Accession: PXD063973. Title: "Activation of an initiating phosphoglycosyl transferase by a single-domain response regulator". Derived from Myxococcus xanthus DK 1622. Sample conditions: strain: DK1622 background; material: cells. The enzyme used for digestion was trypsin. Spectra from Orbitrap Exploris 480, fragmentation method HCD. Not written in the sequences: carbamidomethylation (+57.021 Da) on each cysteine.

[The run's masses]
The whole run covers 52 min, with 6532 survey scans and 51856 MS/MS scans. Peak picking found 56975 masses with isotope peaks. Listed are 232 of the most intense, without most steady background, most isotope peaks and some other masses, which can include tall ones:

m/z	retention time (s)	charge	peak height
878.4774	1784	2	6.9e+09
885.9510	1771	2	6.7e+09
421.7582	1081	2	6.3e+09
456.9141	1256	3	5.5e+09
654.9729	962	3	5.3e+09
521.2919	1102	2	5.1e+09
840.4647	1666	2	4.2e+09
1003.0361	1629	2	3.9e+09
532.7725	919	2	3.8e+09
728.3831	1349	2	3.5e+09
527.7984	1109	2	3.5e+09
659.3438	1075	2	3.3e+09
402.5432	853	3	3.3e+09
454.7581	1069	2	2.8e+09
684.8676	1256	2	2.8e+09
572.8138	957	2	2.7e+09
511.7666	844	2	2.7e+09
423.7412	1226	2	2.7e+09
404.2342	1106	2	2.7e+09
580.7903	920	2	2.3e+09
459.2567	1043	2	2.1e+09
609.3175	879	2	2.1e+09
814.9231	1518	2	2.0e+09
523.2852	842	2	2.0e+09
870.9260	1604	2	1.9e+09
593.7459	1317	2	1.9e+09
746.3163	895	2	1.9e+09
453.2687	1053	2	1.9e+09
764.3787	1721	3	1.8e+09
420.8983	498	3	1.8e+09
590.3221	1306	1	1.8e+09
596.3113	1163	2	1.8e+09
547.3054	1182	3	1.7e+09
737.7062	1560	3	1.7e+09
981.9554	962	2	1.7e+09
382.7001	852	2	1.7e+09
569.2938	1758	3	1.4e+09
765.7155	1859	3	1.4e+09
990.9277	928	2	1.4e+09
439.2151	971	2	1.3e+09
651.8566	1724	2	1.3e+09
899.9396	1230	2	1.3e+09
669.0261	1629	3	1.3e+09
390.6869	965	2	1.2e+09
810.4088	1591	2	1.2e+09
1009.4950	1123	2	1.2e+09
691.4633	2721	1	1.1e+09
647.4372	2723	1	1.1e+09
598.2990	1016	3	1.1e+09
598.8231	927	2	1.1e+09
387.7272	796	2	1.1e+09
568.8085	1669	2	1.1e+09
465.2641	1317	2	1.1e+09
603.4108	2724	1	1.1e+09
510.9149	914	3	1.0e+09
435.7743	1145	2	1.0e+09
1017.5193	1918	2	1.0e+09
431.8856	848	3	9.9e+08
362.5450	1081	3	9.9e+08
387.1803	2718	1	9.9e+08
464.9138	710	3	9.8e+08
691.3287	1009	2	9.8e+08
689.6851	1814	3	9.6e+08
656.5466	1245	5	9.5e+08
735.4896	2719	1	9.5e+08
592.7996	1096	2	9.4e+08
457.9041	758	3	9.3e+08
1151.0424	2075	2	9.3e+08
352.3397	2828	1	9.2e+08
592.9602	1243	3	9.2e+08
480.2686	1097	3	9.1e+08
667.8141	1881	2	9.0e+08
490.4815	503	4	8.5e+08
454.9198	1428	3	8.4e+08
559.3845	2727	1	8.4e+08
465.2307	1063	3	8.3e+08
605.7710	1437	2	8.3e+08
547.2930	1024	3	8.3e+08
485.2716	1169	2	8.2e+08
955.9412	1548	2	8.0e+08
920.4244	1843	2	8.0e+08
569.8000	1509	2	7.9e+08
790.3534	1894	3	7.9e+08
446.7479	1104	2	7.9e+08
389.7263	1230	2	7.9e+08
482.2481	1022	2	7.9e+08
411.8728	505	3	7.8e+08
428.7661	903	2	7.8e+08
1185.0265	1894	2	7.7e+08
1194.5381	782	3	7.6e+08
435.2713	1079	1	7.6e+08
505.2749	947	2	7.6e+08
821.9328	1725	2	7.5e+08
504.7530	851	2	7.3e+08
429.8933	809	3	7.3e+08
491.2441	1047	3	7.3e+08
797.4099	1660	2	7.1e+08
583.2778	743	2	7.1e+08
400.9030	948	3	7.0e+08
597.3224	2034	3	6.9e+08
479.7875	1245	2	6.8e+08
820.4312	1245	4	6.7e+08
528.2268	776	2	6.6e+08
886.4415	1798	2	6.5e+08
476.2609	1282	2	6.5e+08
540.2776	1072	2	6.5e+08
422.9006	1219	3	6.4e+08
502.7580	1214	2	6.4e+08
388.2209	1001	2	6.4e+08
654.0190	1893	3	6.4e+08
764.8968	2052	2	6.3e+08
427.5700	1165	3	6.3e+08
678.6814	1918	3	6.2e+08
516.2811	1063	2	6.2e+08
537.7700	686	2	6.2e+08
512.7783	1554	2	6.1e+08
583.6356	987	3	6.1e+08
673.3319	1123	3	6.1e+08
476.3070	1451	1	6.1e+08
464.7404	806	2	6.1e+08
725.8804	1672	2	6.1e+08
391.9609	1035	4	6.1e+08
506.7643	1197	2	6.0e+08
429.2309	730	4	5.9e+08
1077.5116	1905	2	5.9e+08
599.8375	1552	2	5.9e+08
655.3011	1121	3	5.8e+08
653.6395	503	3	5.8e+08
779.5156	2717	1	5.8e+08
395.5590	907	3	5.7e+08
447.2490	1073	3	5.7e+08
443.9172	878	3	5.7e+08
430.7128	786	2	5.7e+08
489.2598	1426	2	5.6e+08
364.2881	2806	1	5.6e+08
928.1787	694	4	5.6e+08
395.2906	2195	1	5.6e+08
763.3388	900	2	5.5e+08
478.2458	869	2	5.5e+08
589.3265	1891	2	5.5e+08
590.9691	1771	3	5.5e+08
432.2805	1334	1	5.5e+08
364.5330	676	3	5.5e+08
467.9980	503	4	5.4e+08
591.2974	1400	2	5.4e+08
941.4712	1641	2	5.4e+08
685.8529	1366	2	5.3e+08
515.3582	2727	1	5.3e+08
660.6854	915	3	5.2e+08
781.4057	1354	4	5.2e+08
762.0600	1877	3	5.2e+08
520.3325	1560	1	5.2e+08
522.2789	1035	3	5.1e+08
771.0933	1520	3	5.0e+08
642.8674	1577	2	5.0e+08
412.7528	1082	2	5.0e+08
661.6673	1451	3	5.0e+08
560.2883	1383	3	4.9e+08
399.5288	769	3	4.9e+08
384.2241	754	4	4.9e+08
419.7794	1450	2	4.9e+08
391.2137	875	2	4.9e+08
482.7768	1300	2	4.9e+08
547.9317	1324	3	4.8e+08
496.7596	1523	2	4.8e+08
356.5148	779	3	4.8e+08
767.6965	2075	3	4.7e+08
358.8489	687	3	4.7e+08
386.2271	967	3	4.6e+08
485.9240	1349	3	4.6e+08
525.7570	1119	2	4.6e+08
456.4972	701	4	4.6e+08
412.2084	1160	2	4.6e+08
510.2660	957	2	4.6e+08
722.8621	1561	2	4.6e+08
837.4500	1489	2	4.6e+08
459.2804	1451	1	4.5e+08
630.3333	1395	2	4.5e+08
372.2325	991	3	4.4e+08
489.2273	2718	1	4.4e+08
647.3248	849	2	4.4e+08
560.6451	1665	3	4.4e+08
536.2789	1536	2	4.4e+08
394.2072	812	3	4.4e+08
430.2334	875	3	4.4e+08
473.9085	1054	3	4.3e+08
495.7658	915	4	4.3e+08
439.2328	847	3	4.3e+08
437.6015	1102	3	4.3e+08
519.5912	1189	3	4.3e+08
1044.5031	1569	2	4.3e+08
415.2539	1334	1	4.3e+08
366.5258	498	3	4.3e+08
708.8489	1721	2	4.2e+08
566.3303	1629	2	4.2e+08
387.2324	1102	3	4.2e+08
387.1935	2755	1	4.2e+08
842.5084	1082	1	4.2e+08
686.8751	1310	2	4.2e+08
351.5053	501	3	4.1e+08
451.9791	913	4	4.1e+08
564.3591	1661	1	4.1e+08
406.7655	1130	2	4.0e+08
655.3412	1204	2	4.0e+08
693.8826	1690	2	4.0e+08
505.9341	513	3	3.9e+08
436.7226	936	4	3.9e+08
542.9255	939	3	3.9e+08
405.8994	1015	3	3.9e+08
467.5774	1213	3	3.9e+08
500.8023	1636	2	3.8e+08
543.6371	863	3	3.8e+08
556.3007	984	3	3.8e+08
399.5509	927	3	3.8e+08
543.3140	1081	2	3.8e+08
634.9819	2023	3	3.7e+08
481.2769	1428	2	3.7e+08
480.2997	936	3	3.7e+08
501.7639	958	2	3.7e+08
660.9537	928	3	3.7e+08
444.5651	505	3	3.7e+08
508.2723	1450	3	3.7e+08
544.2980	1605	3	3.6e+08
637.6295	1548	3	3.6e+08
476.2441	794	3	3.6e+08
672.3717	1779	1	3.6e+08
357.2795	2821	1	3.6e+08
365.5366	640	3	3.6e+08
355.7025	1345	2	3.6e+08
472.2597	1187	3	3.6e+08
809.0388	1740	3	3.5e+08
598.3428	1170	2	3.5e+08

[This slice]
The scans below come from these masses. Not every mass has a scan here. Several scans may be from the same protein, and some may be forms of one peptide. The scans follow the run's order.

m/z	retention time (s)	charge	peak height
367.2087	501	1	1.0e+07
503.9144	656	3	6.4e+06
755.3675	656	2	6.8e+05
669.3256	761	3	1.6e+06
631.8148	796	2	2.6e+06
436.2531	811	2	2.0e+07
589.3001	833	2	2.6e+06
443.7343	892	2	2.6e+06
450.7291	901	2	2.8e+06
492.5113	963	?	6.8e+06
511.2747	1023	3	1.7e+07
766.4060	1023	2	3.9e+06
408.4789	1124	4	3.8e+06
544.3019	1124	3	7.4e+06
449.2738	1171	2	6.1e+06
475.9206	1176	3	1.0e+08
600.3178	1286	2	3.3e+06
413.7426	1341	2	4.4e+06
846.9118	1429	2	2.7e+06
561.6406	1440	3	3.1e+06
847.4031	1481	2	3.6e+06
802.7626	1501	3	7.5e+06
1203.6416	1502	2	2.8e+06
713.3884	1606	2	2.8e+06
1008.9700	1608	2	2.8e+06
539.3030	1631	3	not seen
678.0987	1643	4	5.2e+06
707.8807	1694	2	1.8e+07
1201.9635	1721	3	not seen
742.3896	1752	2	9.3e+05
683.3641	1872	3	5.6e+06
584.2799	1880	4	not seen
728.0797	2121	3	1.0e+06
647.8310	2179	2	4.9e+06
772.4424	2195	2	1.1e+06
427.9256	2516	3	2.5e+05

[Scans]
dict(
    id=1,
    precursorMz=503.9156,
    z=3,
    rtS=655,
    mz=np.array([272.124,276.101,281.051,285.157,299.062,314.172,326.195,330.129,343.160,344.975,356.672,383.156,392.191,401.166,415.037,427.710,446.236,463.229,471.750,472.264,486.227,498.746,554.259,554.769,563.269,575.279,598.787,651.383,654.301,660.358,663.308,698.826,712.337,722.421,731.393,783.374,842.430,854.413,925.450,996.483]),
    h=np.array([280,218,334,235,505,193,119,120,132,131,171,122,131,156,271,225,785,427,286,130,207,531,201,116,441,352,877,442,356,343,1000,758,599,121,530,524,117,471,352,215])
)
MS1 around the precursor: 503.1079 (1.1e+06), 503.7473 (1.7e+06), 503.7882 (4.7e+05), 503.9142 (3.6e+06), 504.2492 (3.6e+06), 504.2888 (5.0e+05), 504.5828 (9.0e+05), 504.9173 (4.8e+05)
Sequence: LAEAEAAAAHEPSSR
Estimated probability: 99%
Labelled peaks:
| m/z | ion |
|---|---|
| 663.308 | y13 2+ |
| 598.787 | y12 2+ |
| 446.236 | y4 |
| 698.826 | y14 2+ |
| 712.337 | y6 |
| 498.746 | y10 2+ |
| 783.374 | y7 |
| 854.413 | y8 |
| 563.269 | y11 2+ |
| 463.229 | y9 2+ |
| 654.301 | y13-H2O 2+ |
| 575.279 | y5 |
| 925.450 | y9 |
| 272.124 | int AEA |
| 285.157 | int AAAA |
| 427.710 | y8 2+ |
| 996.483 | y10 |
| 554.259 | y11-H2O 2+ |
| 314.172 | b3 |
| 356.672 | y6 2+ |
| 401.166 | int AEAE |
| 343.160 | int AEAA |
| 392.191 | y7 2+ |
| 330.129 | int EAE |

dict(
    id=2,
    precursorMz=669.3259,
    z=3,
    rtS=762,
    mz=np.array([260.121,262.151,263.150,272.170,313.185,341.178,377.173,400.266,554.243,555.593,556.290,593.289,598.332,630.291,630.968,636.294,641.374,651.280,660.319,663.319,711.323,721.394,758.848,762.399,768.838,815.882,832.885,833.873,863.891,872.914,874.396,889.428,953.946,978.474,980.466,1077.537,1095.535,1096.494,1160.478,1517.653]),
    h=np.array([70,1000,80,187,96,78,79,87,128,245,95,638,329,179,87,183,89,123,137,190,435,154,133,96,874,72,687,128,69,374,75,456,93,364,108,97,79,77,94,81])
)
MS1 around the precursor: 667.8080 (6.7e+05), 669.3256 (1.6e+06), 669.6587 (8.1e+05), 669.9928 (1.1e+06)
Sequence: VEIKDGQMTVQREDDSR
Estimated probability: 90%
Labelled peaks:
| m/z | ion |
|---|---|
| 262.151 | y2 |
| 768.838 | y13 2+ |
| 832.885 | y14 2+ |
| 593.289 | y15 3+ |
| 889.428 | y15 2+ |
| 711.323 | y12 2+ |
| 872.914 | b15 2+ |
| 555.593 | y14 3+ |
| 663.319 | precursor-H2O 3+ |
| 953.946 | y16 2+ |
| 377.173 | y3 |
Probable second peptide in the scan: TGTVSEVSVNSEK (2+, m/z 668.83): b3 260.121, y7 762.399, y9 978.474, y10 1077.537

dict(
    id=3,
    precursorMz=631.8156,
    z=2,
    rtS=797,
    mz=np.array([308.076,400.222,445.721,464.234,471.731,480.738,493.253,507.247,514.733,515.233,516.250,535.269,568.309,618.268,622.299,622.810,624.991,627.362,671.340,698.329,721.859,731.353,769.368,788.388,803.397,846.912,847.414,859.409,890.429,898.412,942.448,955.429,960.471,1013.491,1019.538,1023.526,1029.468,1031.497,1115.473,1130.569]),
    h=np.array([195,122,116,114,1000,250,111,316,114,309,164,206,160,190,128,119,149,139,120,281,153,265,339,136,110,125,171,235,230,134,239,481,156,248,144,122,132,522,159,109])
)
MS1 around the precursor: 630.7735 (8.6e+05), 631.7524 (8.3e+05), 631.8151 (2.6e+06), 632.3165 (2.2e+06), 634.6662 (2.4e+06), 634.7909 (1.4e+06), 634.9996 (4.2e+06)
Sequence: SSDKEALGATAVN
Estimated probability: 99%
Labelled peaks:
| m/z | ion |
|---|---|
| 471.731 | b10-H2O 2+ |
| 1031.497 | b11 |
| 507.247 | b11-H2O 2+ |
| 731.353 | b7 |
| 480.738 | b10 2+ |
| 1013.491 | b11-H2O |
| 942.448 | b10-H2O |
| 859.409 | b9 |
| 618.268 | b6 |
| 516.250 | b11 2+ |
| 960.471 | b10 |
| 788.388 | b8 |
| 622.810 | precursor-H2O 2+ |
| 1130.569 | b12 |

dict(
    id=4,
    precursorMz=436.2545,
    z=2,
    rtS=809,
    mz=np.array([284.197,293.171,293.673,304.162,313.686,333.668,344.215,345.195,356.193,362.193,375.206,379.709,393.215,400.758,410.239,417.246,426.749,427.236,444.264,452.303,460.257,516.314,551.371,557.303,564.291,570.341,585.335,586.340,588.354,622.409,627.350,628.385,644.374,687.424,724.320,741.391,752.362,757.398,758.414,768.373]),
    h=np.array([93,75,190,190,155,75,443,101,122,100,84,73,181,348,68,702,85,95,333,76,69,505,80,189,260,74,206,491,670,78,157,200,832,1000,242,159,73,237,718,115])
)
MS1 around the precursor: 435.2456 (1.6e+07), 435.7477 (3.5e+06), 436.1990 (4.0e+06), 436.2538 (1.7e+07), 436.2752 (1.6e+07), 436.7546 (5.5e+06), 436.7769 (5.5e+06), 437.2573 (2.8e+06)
Sequence: LNQVLER
Estimated probability: 99%
Labelled peaks:
| m/z | ion |
|---|---|
| 644.374 | y5 |
| 758.414 | y6 |
| 417.246 | y3 |
| 516.314 | y4 |
| 304.162 | y2 |
| 741.391 | y6-NH3 |
| 627.350 | y5-NH3 |
| 313.686 | y5-H2O 2+ |
| 356.193 | b3 |
| 379.709 | y6 2+ |

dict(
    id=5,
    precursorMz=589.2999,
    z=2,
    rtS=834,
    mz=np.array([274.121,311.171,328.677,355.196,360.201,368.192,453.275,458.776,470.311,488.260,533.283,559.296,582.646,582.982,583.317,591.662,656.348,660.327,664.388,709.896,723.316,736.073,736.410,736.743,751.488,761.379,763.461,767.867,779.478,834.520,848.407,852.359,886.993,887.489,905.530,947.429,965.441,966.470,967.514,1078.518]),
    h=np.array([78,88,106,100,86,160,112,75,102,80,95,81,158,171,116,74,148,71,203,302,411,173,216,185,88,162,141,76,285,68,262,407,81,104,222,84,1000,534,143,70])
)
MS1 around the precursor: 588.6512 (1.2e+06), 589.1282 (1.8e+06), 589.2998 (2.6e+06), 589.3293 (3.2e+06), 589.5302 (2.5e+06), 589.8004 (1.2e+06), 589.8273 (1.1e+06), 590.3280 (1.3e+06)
Sequence: VILEGETDSSK
Estimated probability: 90%
Labelled peaks:
| m/z | ion |
|---|---|
| 965.441 | y9 |
| 723.316 | y7 |
| 852.359 | y8 |
| 947.429 | y9-H2O |
| 1078.518 | y10 |

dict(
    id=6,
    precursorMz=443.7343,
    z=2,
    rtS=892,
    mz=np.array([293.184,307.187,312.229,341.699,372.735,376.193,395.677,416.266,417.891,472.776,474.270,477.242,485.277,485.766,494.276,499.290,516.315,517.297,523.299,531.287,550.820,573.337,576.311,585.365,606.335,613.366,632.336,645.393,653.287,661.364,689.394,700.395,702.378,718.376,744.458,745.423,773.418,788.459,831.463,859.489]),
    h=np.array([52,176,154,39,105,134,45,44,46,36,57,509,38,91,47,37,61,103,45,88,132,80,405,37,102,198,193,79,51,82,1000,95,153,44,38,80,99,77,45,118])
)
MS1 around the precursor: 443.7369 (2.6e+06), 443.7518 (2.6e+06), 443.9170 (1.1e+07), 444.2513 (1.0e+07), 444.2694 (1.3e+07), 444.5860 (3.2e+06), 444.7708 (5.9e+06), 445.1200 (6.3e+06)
Sequence: DASPEVLR
Estimated probability: 90%
Labelled peaks:
| m/z | ion |
|---|---|
| 613.366 | y5 |
| 307.187 | y5 2+ |
| 700.395 | y6 |
| 516.315 | y4 |
| 341.699 | y6-H2O 2+ |
| 499.290 | y4-NH3 |

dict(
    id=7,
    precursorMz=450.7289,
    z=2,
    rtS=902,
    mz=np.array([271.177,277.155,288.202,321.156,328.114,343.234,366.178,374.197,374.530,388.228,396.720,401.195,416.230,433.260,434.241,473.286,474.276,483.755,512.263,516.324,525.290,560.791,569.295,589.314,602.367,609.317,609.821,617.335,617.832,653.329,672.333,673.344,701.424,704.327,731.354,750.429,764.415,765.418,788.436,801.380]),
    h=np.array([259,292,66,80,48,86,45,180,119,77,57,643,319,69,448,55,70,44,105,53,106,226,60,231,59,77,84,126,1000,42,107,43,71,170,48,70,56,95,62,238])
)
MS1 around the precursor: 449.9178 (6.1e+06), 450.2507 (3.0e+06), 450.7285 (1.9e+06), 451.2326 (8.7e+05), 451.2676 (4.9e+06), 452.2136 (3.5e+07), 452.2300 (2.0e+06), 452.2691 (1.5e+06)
Sequence: VPDDMPVK
Estimated probability: 95%
Labelled peaks:
| m/z | ion |
|---|---|
| 401.195 | y7 2+ |
| 801.380 | y7 |
| 704.327 | y6 |
| 343.234 | y3 |
| 474.276 | y4 |

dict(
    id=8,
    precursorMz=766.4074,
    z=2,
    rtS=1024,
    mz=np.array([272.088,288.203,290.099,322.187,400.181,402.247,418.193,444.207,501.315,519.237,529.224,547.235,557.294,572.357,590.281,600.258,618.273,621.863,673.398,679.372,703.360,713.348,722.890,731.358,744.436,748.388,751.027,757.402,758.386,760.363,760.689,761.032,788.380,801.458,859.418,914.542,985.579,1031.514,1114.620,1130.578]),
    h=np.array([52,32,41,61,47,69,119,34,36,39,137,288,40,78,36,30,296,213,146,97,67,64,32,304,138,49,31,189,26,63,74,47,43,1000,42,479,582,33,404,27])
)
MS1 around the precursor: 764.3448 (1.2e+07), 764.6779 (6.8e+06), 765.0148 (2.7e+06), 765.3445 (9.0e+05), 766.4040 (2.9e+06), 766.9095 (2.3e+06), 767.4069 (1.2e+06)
Relative to scan 3, the neutral mass is about 269.18 Da heavier. Recurring here: that scan's b6, b7, b8, b9 and b12.
Sequence: SSDKEALGATAVNIR
Estimated probability: 99%
Labelled peaks:
| m/z | ion |
|---|---|
| 801.458 | y8 |
| 985.579 | y10 |
| 914.542 | y9 |
| 1114.620 | y11 |
| 731.358 | b7 |
| 618.273 | b6 |
| 547.235 | b5 |
| 621.863 | y12 2+ |
| 757.402 | precursor-H2O 2+ |
| 673.398 | y6 |
| 744.436 | y7 |
| 529.224 | b5-H2O |
| 418.193 | b4 |
| 679.372 | y13 2+ |
| 572.357 | y5 |
| 402.247 | y3 |
| 703.360 | a7 |
| 713.348 | b7-H2O |
| 272.088 | b3-H2O |
| 400.181 | b4-H2O |
| 788.380 | b8 |
| 859.418 | b9 |
| 290.099 | b3 |
| 519.237 | a5 |
| 501.315 | y4 |
| 590.281 | a6 |
| 444.207 | int DKEA |
| 722.890 | y14 2+ |
| 288.203 | y2 |
| 600.258 | b6-H2O |
| 1130.578 | b12 |

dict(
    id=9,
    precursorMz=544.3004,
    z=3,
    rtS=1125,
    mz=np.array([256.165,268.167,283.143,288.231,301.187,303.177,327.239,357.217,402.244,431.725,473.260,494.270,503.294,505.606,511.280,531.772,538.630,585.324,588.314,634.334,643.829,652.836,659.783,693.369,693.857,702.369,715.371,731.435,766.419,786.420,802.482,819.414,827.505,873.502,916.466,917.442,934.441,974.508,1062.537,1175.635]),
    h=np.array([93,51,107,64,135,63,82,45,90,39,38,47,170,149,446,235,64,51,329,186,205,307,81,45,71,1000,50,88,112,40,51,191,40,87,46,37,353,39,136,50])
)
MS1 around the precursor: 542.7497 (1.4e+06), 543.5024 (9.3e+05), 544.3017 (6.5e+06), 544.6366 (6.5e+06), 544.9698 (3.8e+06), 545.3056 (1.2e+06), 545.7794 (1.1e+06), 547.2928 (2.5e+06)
Sequence: VKVEIKDGQMTVQR
Estimated probability: 99%
Labelled peaks:
| m/z | ion |
|---|---|
| 702.369 | y12 2+ |
| 511.280 | y13 3+ |
| 934.441 | y8 |
| 588.314 | y10 2+ |
| 652.836 | y11 2+ |
| 531.772 | y9 2+ |
| 643.829 | y11-H2O 2+ |
| 819.414 | y7 |
| 634.334 | y5 |
| 503.294 | y4 |
| 1062.537 | y9 |
| 766.419 | y13 2+ |
| 402.244 | y3 |
| 327.239 | b3 |
| 693.857 | y12-NH3 2+ |
| 538.630 | precursor-NH3 3+ |
| 303.177 | y2 |
| 693.369 | y12-H2O 2+ |

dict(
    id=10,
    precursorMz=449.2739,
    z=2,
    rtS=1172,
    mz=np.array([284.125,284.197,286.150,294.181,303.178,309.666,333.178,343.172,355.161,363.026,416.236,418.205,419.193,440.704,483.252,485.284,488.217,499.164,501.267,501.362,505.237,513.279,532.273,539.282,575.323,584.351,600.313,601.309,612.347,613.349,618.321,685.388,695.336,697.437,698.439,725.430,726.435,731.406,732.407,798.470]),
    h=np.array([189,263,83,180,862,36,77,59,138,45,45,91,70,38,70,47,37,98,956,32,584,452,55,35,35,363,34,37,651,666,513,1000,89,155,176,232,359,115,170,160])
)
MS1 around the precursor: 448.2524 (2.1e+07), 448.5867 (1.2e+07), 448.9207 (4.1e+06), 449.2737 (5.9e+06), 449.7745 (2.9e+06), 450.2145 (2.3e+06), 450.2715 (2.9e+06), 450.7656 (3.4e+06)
Sequence: VLALPADAK
Estimated probability: 99%
Labelled peaks:
| m/z | ion |
|---|---|
| 685.388 | y7 |
| 501.267 | y5 |
| 284.197 | b3 |
| 284.125 | int PAD |
| 798.470 | y8 |
| 355.161 | int PADA |
| 333.178 | y3 |
| 483.252 | y5-H2O |
Probable second peptide in the scan: RGEIGVILSDQR (3+, m/z 448.25): y2 303.178, b3 343.172, y3 418.205, y4 505.237, b5 513.279, b6 612.347, y5 618.321, b7 725.430, y6 731.406

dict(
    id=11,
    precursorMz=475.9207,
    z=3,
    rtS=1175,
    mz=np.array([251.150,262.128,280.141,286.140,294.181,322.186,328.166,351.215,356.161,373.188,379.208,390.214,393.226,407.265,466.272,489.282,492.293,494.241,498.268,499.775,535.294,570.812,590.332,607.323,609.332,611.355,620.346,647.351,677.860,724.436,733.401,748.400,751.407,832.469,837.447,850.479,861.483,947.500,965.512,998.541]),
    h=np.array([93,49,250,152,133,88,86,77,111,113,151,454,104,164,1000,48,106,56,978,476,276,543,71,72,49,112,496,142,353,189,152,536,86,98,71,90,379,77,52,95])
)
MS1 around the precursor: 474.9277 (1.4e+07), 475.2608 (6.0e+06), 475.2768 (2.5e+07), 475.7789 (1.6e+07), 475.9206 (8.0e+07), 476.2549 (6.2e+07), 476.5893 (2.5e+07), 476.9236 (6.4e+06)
Sequence: AGLDALQAFVHQR
Estimated probability: 30%
Labelled peaks:
| m/z | ion |
|---|---|
| 499.775 | y8 2+ |
| 677.860 | y12 2+ |
| 535.294 | y9 2+ |
| 379.208 | y6 2+ |
| 998.541 | y8 |

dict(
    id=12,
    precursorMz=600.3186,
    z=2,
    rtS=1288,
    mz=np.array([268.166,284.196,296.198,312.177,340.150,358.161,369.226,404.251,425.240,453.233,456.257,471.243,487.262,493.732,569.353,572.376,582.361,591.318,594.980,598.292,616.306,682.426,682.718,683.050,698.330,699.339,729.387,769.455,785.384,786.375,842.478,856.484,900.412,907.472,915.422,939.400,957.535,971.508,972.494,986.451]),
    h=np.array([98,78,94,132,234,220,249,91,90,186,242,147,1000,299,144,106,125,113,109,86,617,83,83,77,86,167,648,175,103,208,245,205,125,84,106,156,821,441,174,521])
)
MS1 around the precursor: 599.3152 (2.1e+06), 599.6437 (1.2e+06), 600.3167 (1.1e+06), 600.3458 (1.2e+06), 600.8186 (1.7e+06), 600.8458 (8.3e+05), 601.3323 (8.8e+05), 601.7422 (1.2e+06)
Sequence: EVELLEPASGR
Estimated probability: 50%
Could also be: EVEILEPASGR, 50%
These differ only by I and L, which have the same mass.
Labelled peaks under the best match:
| m/z | ion |
|---|---|
| 487.262 | y5 |
| 729.387 | y7 |
| 616.306 | y6 |
| 971.508 | y9 |
| 842.478 | y8 |
| 340.150 | b3-H2O |
| 358.161 | b3 |
| 453.233 | b4-H2O |
| 471.243 | b4 |
| 591.318 | precursor-H2O 2+ |
| 598.292 | y6-H2O |

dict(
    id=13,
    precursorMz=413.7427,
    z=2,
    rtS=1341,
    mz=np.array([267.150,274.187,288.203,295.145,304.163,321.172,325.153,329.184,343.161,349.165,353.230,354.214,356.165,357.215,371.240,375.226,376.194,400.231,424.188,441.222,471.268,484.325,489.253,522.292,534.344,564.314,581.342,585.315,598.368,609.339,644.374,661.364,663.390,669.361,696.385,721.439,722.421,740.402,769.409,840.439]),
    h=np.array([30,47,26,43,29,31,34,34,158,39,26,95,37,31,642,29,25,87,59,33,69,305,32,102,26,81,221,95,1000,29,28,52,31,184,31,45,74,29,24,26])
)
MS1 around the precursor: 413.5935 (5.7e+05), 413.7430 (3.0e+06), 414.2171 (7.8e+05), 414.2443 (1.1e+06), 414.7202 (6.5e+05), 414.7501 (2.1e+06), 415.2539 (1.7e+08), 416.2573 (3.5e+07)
Sequence: DLNLPVR
Estimated probability: 99%
Labelled peaks:
| m/z | ion |
|---|---|
| 598.368 | y5 |
| 371.240 | y3 |
| 484.325 | y4 |
| 581.342 | y5-NH3 |
| 343.161 | b3 |
| 354.214 | y3-NH3 |
| 274.187 | y2 |
| 325.153 | b3-H2O |
| 353.230 | y3-H2O |

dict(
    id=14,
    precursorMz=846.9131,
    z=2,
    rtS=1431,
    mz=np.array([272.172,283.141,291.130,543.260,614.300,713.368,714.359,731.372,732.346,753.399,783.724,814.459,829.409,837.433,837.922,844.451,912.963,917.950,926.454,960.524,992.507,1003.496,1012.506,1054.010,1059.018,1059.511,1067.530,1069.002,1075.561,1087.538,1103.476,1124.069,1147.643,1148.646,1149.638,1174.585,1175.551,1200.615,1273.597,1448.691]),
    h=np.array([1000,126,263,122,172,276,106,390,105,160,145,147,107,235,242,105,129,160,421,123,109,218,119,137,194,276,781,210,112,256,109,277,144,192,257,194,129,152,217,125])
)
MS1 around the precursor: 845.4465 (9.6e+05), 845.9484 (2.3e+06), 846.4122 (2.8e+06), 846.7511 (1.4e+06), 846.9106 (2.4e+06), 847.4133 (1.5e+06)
Sequence: GYNGTIDQIGSSIDPR
Estimated probability: 90%
Labelled peaks:
| m/z | ion |
|---|---|
| 272.172 | y2 |
| 731.372 | y7 |
| 1087.538 | y10 |
| 1200.615 | y11 |
| 844.451 | y8 |

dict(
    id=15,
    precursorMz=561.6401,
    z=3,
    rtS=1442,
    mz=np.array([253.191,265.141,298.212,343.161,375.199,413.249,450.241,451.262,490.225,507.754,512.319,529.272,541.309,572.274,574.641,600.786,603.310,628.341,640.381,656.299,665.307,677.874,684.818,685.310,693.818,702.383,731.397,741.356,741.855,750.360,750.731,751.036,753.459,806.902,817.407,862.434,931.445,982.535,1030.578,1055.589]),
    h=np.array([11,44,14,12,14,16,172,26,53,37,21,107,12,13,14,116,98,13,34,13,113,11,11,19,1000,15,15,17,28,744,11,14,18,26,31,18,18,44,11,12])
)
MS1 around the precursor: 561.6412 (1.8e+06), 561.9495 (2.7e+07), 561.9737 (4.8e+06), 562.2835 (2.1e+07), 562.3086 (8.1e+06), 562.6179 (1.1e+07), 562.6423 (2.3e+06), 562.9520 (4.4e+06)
Sequence: EKLQLSDLQVPGAER
Estimated probability: 60%
Labelled peaks:
| m/z | ion |
|---|---|
| 529.272 | y5 |
| 265.141 | y5 2+ |
| 375.199 | y3 |
| 628.341 | y6 |

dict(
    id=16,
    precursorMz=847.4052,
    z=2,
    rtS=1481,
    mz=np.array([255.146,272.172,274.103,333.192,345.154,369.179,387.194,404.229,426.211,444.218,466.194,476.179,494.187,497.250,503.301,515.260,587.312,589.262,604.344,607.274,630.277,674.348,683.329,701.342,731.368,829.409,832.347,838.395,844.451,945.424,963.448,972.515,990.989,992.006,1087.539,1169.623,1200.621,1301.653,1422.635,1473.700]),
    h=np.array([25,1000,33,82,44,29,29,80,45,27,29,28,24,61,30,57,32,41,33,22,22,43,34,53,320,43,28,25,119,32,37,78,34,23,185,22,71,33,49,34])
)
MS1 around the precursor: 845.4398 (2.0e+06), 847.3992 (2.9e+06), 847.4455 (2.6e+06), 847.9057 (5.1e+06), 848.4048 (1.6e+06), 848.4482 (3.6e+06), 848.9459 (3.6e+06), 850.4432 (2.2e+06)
Against scan 14, the neutral mass is about 0.98 Da heavier. The peaks in common include that scan's y2, y7, y8, y10 and y11.
Sequence: GYN[Deamidated]GTIDQIGSSIDPR
Estimated probability: 95%
Labelled peaks:
| m/z | ion |
|---|---|
| 272.172 | y2 |
| 731.368 | y7 |
| 1087.539 | y10 |
| 844.451 | y8 |
| 972.515 | y9 |
| 1200.621 | y11 |
| 1422.635 | b14 |
| 674.348 | y6 |
| 589.262 | b6-H2O |
| 963.448 | b9 |
| 1473.700 | y14 |
| 274.103 | int N[Deamidated]GT |
| 1301.653 | y12 |
| 945.424 | b9-H2O |
| 587.312 | y5 |
| 466.194 | a5 |
| 387.194 | y3 |
| 832.347 | b8-H2O |
| 476.179 | b5-H2O |
| 255.146 | y2-NH3 |
| 838.395 | precursor-H2O 2+ |
| 494.187 | b5 |
| 607.274 | b6 |

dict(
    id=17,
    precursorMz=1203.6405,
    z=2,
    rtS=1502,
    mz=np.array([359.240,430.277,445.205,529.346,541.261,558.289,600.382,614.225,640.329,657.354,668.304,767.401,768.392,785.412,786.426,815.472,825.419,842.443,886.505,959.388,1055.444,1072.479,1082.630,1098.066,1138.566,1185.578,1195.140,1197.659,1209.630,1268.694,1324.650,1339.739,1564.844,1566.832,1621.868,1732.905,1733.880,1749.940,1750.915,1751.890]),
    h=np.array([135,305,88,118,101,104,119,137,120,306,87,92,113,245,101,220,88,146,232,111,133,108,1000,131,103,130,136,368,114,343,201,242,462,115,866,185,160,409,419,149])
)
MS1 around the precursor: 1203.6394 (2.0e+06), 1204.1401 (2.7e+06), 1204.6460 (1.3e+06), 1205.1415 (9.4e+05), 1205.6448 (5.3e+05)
Sequence: LVGSSNVQGPQAADPVASQAVAIAR
Estimated probability: 99%
Labelled peaks:
| m/z | ion |
|---|---|
| 1082.630 | y11 |
| 1621.868 | y17 |
| 1564.844 | y16 |
| 1197.659 | y12 |
| 1268.694 | y13 |
| 657.354 | b7 |
| 430.277 | y4 |
| 785.412 | b8 |
| 1339.739 | y14 |
| 886.505 | y9 |
| 815.472 | y8 |
| 1324.650 | b14 |
| 1732.905 | y18-NH3 |
| 842.443 | b9 |
| 359.240 | y3 |
| 640.329 | b7-NH3 |
| 600.382 | y6 |
| 529.346 | y5 |
| 1209.630 | b13 |
| 768.392 | b8-NH3 |
| 558.289 | b6 |
| 541.261 | b6-NH3 |
| 767.401 | b8-H2O |

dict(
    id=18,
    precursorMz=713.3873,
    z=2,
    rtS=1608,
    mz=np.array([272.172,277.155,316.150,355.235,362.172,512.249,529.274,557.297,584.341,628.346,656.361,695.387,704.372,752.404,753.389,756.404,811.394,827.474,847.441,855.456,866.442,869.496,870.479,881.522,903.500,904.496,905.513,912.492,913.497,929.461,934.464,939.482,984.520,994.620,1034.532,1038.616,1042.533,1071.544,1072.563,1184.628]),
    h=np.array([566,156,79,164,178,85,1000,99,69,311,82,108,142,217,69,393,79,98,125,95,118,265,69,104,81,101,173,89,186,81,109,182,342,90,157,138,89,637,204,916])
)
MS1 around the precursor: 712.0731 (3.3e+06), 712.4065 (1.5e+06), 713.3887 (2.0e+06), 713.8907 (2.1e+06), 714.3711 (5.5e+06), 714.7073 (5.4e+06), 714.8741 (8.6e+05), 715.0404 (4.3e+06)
Sequence: LQLSDLQVPGAER
Estimated probability: 99%
Labelled peaks:
| m/z | ion |
|---|---|
| 529.274 | y5 |
| 1184.628 | y11 |
| 1071.544 | y10 |
| 756.404 | y7 |
| 984.520 | y9 |
| 628.346 | y6 |
| 869.496 | y8 |
| 355.235 | b3 |
| 1034.532 | b10-NH3 |
| 704.372 | precursor-H2O 2+ |
| 557.297 | b5 |
| 512.249 | y5-NH3 |
| 316.150 | int LSD |

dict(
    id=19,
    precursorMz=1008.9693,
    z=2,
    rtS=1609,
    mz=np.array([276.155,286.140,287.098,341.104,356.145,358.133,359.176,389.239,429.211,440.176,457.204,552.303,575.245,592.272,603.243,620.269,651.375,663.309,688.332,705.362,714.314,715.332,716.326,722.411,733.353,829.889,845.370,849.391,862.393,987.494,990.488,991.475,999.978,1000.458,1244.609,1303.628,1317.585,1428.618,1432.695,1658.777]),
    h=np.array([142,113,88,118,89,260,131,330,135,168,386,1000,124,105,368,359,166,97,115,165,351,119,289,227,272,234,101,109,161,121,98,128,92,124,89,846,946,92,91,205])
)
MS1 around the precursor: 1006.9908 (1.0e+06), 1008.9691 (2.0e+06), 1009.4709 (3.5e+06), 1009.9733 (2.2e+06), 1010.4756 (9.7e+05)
Sequence: FPNPEEPGAMDLATATAER
Estimated probability: 40%
Could also be: LTLDEQPQQDWSNEWK, 15%
The evidence is split between these peptides.
Labelled peaks under the best match:
| m/z | ion |
|---|---|
| 1303.628 | y13 |
| 714.314 | b6 |
| 829.889 | y16 2+ |
| 1658.777 | y16 |
| 359.176 | b3 |
| 1000.458 | precursor-NH3 2+ |
| 999.978 | precursor-H2O 2+ |
| 1432.695 | y14 |
| 356.145 | int PEE |

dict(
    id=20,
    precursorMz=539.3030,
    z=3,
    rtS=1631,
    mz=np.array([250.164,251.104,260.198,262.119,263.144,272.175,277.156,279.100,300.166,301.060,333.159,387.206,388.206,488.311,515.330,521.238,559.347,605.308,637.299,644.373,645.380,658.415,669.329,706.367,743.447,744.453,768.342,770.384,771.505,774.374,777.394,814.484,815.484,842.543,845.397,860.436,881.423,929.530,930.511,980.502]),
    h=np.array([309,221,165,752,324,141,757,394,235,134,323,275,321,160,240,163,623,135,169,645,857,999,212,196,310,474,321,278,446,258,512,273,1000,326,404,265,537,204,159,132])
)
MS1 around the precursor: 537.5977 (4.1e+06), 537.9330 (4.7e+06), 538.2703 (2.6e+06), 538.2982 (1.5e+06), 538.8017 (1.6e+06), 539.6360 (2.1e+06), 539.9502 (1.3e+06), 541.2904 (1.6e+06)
Sequence: SKEEATQALVAEVLK
Estimated probability: 90%
Labelled peaks:
| m/z | ion |
|---|---|
| 658.415 | y6 |
| 559.347 | y5 |
| 771.505 | y7 |
| 845.397 | b8 |
| 842.543 | y8 |
| 774.374 | b7 |
| 260.198 | y2 |
| 488.311 | y4 |

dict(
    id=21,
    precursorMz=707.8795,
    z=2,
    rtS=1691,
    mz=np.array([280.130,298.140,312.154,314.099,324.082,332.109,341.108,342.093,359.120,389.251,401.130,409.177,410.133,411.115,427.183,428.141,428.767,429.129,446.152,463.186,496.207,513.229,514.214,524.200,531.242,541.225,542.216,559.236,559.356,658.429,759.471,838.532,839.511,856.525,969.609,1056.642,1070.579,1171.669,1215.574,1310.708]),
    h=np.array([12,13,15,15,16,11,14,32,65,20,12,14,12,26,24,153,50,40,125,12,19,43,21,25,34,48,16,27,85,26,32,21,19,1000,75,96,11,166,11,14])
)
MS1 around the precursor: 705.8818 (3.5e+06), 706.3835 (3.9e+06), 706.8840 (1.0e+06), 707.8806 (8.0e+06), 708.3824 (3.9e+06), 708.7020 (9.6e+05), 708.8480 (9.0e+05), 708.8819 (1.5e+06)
Sequence: NEDSLPTVGLTLR
Estimated probability: 99%
Labelled peaks:
| m/z | ion |
|---|---|
| 856.525 | y8 |
| 1171.669 | y11 |
| 428.141 | b4-H2O |
| 446.152 | b4 |
| 1056.642 | y10 |
| 559.356 | y5 |
| 969.609 | y9 |
| 359.120 | b3 |
| 428.767 | y8 2+ |
| 541.225 | b5-H2O |
| 429.129 | b4-NH3 |
| 531.242 | a5 |
| 342.093 | b3-NH3 |
| 759.471 | y7 |
| 559.236 | b5 |
| 658.429 | y6 |
| 389.251 | y3 |
| 314.099 | int EDS-H2O |
| 341.108 | b3-H2O |
| 332.109 | int EDS |

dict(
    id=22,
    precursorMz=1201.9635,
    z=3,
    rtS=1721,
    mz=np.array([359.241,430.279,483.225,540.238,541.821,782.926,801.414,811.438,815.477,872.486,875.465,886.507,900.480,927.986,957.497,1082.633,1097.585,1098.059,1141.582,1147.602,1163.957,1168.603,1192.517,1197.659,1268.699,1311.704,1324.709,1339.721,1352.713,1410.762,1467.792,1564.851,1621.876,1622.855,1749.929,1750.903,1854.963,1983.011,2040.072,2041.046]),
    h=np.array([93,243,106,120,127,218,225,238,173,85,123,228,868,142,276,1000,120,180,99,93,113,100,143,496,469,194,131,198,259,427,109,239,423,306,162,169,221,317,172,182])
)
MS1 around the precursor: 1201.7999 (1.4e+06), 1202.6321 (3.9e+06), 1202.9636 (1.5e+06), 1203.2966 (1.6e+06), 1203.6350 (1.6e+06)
Relative to scan 17, the neutral mass is about 1197.60 Da heavier. Recurring here: scan 17's y8, y9, y11, y12, y13, y14, y16 and y17. Shifted by that mass: that scan's b7 to 1854.963 (b19 here), b8 to 1983.011 (b20 here), b9 to 2040.072 (b21 here).
Sequence: VDRTESLVGPSGLVGSSNVQGPQAADPVASQAVAIAR
Estimated probability: 99%
Labelled peaks:
| m/z | ion |
|---|---|
| 1082.633 | y11 |
| 900.480 | b8 |
| 1197.659 | y12 |
| 1268.699 | y13 |
| 1410.762 | b14 |
| 1621.876 | y17 |
| 1983.011 | b20 |
| 957.497 | b9 |
| 1352.713 | y29 2+ |
| 430.279 | y4 |
| 1564.851 | y16 |
| 811.438 | y17 2+ |
| 886.507 | y9 |
| 801.414 | b7 |
| 1854.963 | b19 |
| 782.926 | y16 2+ |
| 1339.721 | y14 |
| 1311.704 | b13 |
| 815.477 | y8 |
| 2040.072 | b21 |
| 1749.929 | y18 |
| 927.986 | b19 2+ |
| 541.821 | y11 2+ |
| 875.465 | y18 2+ |
| 1097.585 | y23 2+ |
| 1467.792 | b15 |
| 483.225 | int PQAAD |
| 1168.603 | b24 2+ |
| 1141.582 | b11 |
| 359.241 | y3 |
| 872.486 | a8 |

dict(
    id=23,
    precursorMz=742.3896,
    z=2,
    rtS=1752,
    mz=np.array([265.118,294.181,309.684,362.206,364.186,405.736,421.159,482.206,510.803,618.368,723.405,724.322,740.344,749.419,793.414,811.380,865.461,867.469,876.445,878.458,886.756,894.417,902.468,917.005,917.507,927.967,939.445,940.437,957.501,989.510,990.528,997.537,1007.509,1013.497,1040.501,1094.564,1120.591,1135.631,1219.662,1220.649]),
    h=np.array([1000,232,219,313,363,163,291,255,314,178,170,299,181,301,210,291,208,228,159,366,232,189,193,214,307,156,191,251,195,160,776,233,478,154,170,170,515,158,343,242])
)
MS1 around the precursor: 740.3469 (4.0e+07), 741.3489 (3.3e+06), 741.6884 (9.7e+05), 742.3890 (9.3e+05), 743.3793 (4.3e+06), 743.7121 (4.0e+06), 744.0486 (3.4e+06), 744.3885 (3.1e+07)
Sequence: TYVLEEN[Deamidated]GALVFK
Estimated probability: 90%
Labelled peaks:
| m/z | ion |
|---|---|
| 265.118 | b2 |
| 1120.591 | y10 |
| 1007.509 | y9 |
| 878.458 | y8 |
| 364.186 | b3 |
| 1219.662 | y11 |
| 749.419 | y7 |
| 294.181 | y2 |

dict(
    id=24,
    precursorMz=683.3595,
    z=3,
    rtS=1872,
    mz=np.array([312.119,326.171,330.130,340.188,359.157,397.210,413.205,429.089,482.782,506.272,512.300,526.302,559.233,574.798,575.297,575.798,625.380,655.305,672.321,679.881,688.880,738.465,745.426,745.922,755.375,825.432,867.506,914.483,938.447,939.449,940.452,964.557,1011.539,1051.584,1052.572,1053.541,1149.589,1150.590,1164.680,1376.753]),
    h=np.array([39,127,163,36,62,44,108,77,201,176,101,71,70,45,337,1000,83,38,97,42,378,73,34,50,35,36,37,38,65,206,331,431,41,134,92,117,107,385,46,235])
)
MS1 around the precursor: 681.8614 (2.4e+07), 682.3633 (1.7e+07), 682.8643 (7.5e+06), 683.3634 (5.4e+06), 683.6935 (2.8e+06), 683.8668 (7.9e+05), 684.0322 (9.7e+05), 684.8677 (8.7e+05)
Sequence: TQEEAIPDLSPELLSLHR
Estimated probability: 99%
Labelled peaks:
| m/z | ion |
|---|---|
| 964.557 | y8 |
| 688.880 | y12 2+ |
| 1376.753 | y12 |
| 482.782 | y8 2+ |
| 330.130 | int EEA |
| 1051.584 | y9 |
| 326.171 | int IPD |
| 413.205 | int PDLS |
| 512.300 | y4 |
| 672.321 | b6 |
| 625.380 | y5 |
| 738.465 | y6 |
| 526.302 | y9 2+ |
| 559.233 | b5 |
| 359.157 | b3 |
| 745.922 | y13 2+ isotope |
| 1164.680 | y10 |
| 397.210 | int AIPD |
| 679.881 | y12-H2O 2+ |
| 312.119 | int EEA-H2O |
| 655.305 | b6-NH3 |
| 867.506 | y7 |
| 340.188 | int PEL |
| 745.426 | y13 2+ |

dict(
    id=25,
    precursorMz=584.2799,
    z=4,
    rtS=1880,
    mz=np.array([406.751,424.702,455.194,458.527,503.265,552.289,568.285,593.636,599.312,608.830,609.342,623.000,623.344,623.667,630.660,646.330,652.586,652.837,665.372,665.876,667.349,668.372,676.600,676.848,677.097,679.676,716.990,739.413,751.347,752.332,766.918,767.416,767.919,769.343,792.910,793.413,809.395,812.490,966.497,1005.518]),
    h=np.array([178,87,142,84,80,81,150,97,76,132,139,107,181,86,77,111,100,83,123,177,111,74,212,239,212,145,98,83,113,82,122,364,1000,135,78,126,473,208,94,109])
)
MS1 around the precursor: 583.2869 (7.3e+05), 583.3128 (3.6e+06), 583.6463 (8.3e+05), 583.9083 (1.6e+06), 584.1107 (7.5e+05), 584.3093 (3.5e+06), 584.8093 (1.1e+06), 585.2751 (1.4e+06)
Sequence: unknown

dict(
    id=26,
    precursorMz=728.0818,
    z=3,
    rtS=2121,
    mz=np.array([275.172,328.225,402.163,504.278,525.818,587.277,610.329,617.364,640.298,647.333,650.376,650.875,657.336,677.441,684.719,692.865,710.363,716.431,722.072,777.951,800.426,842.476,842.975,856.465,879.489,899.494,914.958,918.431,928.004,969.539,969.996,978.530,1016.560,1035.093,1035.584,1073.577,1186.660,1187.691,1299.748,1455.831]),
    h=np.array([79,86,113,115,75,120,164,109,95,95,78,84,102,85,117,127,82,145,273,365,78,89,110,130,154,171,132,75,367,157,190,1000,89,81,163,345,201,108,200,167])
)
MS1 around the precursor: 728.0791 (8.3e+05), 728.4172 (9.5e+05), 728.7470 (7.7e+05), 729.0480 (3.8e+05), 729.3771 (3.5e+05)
Sequence: LLTGNEVGVLLGHYVLTQGAK
Estimated probability: 99%
Labelled peaks:
| m/z | ion |
|---|---|
| 978.530 | y19 2+ |
| 928.004 | y18 2+ |
| 777.951 | y15 2+ |
| 1073.577 | y10 |
| 722.072 | precursor-H2O 3+ |
| 1186.660 | y11 |
| 1299.748 | y12 |
| 899.494 | y17 2+ |
| 1455.831 | y14 |
| 610.329 | b6-H2O |
| 969.539 | y19-H2O 2+ |
| 879.489 | y8 |
| 716.431 | y7 |
| 504.278 | y5 |
| 402.163 | int TGNE |
| 842.975 | y16 2+ isotope |
| 617.364 | y6 |
| 842.476 | y16 2+ |
| 1016.560 | y9 |
| 328.225 | b3 |
| 650.875 | y12 2+ isotope |
| 710.363 | b7-NH3 |
| 275.172 | y3 |
| 650.376 | y12 2+ |

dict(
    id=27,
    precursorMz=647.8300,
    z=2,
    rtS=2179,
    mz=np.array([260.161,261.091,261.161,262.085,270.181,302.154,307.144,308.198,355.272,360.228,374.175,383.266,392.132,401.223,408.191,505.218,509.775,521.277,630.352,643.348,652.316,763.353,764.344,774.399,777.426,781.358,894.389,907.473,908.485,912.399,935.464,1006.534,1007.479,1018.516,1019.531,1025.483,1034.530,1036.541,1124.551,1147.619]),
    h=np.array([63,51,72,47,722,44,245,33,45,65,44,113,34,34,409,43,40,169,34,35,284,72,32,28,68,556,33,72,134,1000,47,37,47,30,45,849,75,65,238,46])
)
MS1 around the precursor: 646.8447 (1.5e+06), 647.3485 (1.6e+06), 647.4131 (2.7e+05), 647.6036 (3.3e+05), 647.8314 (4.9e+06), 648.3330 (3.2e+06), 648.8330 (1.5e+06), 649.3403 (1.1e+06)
Sequence: no peptide assigned

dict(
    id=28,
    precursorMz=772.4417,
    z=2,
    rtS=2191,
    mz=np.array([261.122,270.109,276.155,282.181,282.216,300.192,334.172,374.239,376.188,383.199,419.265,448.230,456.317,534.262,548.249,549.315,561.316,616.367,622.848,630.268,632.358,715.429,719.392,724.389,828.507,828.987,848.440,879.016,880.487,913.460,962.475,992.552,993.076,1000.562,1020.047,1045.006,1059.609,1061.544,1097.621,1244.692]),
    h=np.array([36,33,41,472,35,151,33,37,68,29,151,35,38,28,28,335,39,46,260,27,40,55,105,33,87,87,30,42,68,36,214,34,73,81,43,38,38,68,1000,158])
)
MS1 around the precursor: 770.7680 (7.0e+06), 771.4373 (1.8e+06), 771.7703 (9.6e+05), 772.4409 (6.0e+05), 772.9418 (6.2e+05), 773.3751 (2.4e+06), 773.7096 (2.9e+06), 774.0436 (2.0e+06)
Sequence: LSVFPGDLVLEGVAK
Estimated probability: 99%
Labelled peaks:
| m/z | ion |
|---|---|
| 1097.621 | y11 |
| 282.181 | b3-H2O |
| 549.315 | y11 2+ |
| 622.848 | y12 2+ |
| 1244.692 | y12 |
| 300.192 | b3 |
| 1000.562 | y10 |
| 715.429 | y7 |
| 616.367 | y6 |
| 374.239 | y4 |
| 270.109 | int PGD |
Probable second peptide in the scan: GTPGMTGADLENLVNESALMAAR (3+, m/z 773.37): y4 448.230, y5 561.316, y6 632.358, y7 719.392, y9 962.475, y10 1061.544

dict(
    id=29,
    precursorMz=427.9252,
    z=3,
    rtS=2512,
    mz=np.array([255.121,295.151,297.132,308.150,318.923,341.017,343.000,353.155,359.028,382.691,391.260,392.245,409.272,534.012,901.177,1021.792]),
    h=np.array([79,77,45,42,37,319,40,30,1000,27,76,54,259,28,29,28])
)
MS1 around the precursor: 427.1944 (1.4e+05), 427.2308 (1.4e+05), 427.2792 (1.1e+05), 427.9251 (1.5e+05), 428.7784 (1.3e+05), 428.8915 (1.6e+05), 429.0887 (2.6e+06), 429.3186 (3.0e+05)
Sequence: no reliable match

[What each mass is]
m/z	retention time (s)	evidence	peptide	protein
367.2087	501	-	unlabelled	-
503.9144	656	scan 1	LAEAEAAAAHEPSSR	truD
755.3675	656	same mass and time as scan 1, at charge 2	LAEAEAAAAHEPSSR	truD
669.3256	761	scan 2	VEIKDGQMTVQREDDSR	rplF
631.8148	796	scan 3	SSDKEALGATAVN	rplF
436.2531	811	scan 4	LNQVLER	Uncharacterized protein (Q1D9L7)
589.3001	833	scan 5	VILEGETDSSK	General secretion pathway protein L (Q1D9F0)
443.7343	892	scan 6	DASPEVLR	truD
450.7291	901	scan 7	VPDDMPVK	General secretion pathway protein L (Q1D9F0)
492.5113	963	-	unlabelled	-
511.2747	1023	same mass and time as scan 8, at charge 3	SSDKEALGATAVNIR	rplF
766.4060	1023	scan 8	SSDKEALGATAVNIR	rplF
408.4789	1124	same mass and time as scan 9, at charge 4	VKVEIKDGQMTVQR	rplF
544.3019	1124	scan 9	VKVEIKDGQMTVQR	rplF
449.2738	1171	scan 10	VLALPADAK	General secretion pathway protein L (Q1D9F0)
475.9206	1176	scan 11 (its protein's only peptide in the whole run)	AGLDALQAFVHQR (only a guess)	phrB, if the peptide is right (rests on one peptide)
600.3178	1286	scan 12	EVELLEPASGR (I or L uncertain)	truD
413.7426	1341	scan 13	DLNLPVR	General secretion pathway protein L (Q1D9F0)
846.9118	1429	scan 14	GYNGTIDQIGSSIDPR	Lipoprotein (Q1CXY3)
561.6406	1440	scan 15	EKLQLSDLQVPGAER (uncertain)	truD, if the peptide is right
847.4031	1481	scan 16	GYN[Deamidated]GTIDQIGSSIDPR	Lipoprotein (Q1CXY3)
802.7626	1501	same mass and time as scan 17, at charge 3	LVGSSNVQGPQAADPVASQAVAIAR	Uncharacterized protein (Q1D9L7)
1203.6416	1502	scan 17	LVGSSNVQGPQAADPVASQAVAIAR	Uncharacterized protein (Q1D9L7)
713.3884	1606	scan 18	LQLSDLQVPGAER	truD
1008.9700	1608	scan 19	FPNPEEPGAMDLATATAER (only a guess)	Phosphoglucomutase/phosphomannomutase (Q1D0G8), if the peptide is right
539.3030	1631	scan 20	SKEEATQALVAEVLK	Uncharacterized protein (Q1D9L7)
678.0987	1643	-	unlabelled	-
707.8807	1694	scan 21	NEDSLPTVGLTLR	rplF
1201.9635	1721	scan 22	VDRTESLVGPSGLVGSSNVQGPQAADPVASQAVAIAR	Uncharacterized protein (Q1D9L7)
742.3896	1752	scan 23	TYVLEEN[Deamidated]GALVFK	N-acetyltransferase domain-containing protein (Q1DCU9)
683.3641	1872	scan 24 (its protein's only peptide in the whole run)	TQEEAIPDLSPELLSLHR	histidine kinase (Q1DFP7) (rests on one peptide)
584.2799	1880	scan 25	unlabelled	-
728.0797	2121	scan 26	LLTGNEVGVLLGHYVLTQGAK	Phosphoglucomutase/phosphomannomutase (Q1D0G8)
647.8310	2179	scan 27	unlabelled	-
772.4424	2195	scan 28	LSVFPGDLVLEGVAK	Response regulator (Q1D414)
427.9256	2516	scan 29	unlabelled	-

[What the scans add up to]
- Scans 1, 6, 12 and 18: 4 peptides of tRNA pseudouridine synthase D (truD, Q1D5D5). These scans cover residues 278-285, 319-331, 406-420 and 477-487 of its 544 residues. Scan 15 may belong here too.
- Scans 2, 3, 8, 9 and 21: 5 peptides of Large ribosomal subunit protein uL6 (rplF, Q1D760). These scans cover residues 41-59 and 131-158 of its 188 residues.
- Scans 4, 17, 20 and 22: 4 peptides of Uncharacterized protein (MXAN_2436, Q1D9L7). These scans cover residues 36-72, 81-95 and 119-125 of its 131 residues.
- Scans 5, 7, 10 and 13: 4 peptides of General secretion pathway protein L (MXAN_2504, Q1D9F0). These scans cover residues 306-321, 455-462 and 473-483 of its 533 residues.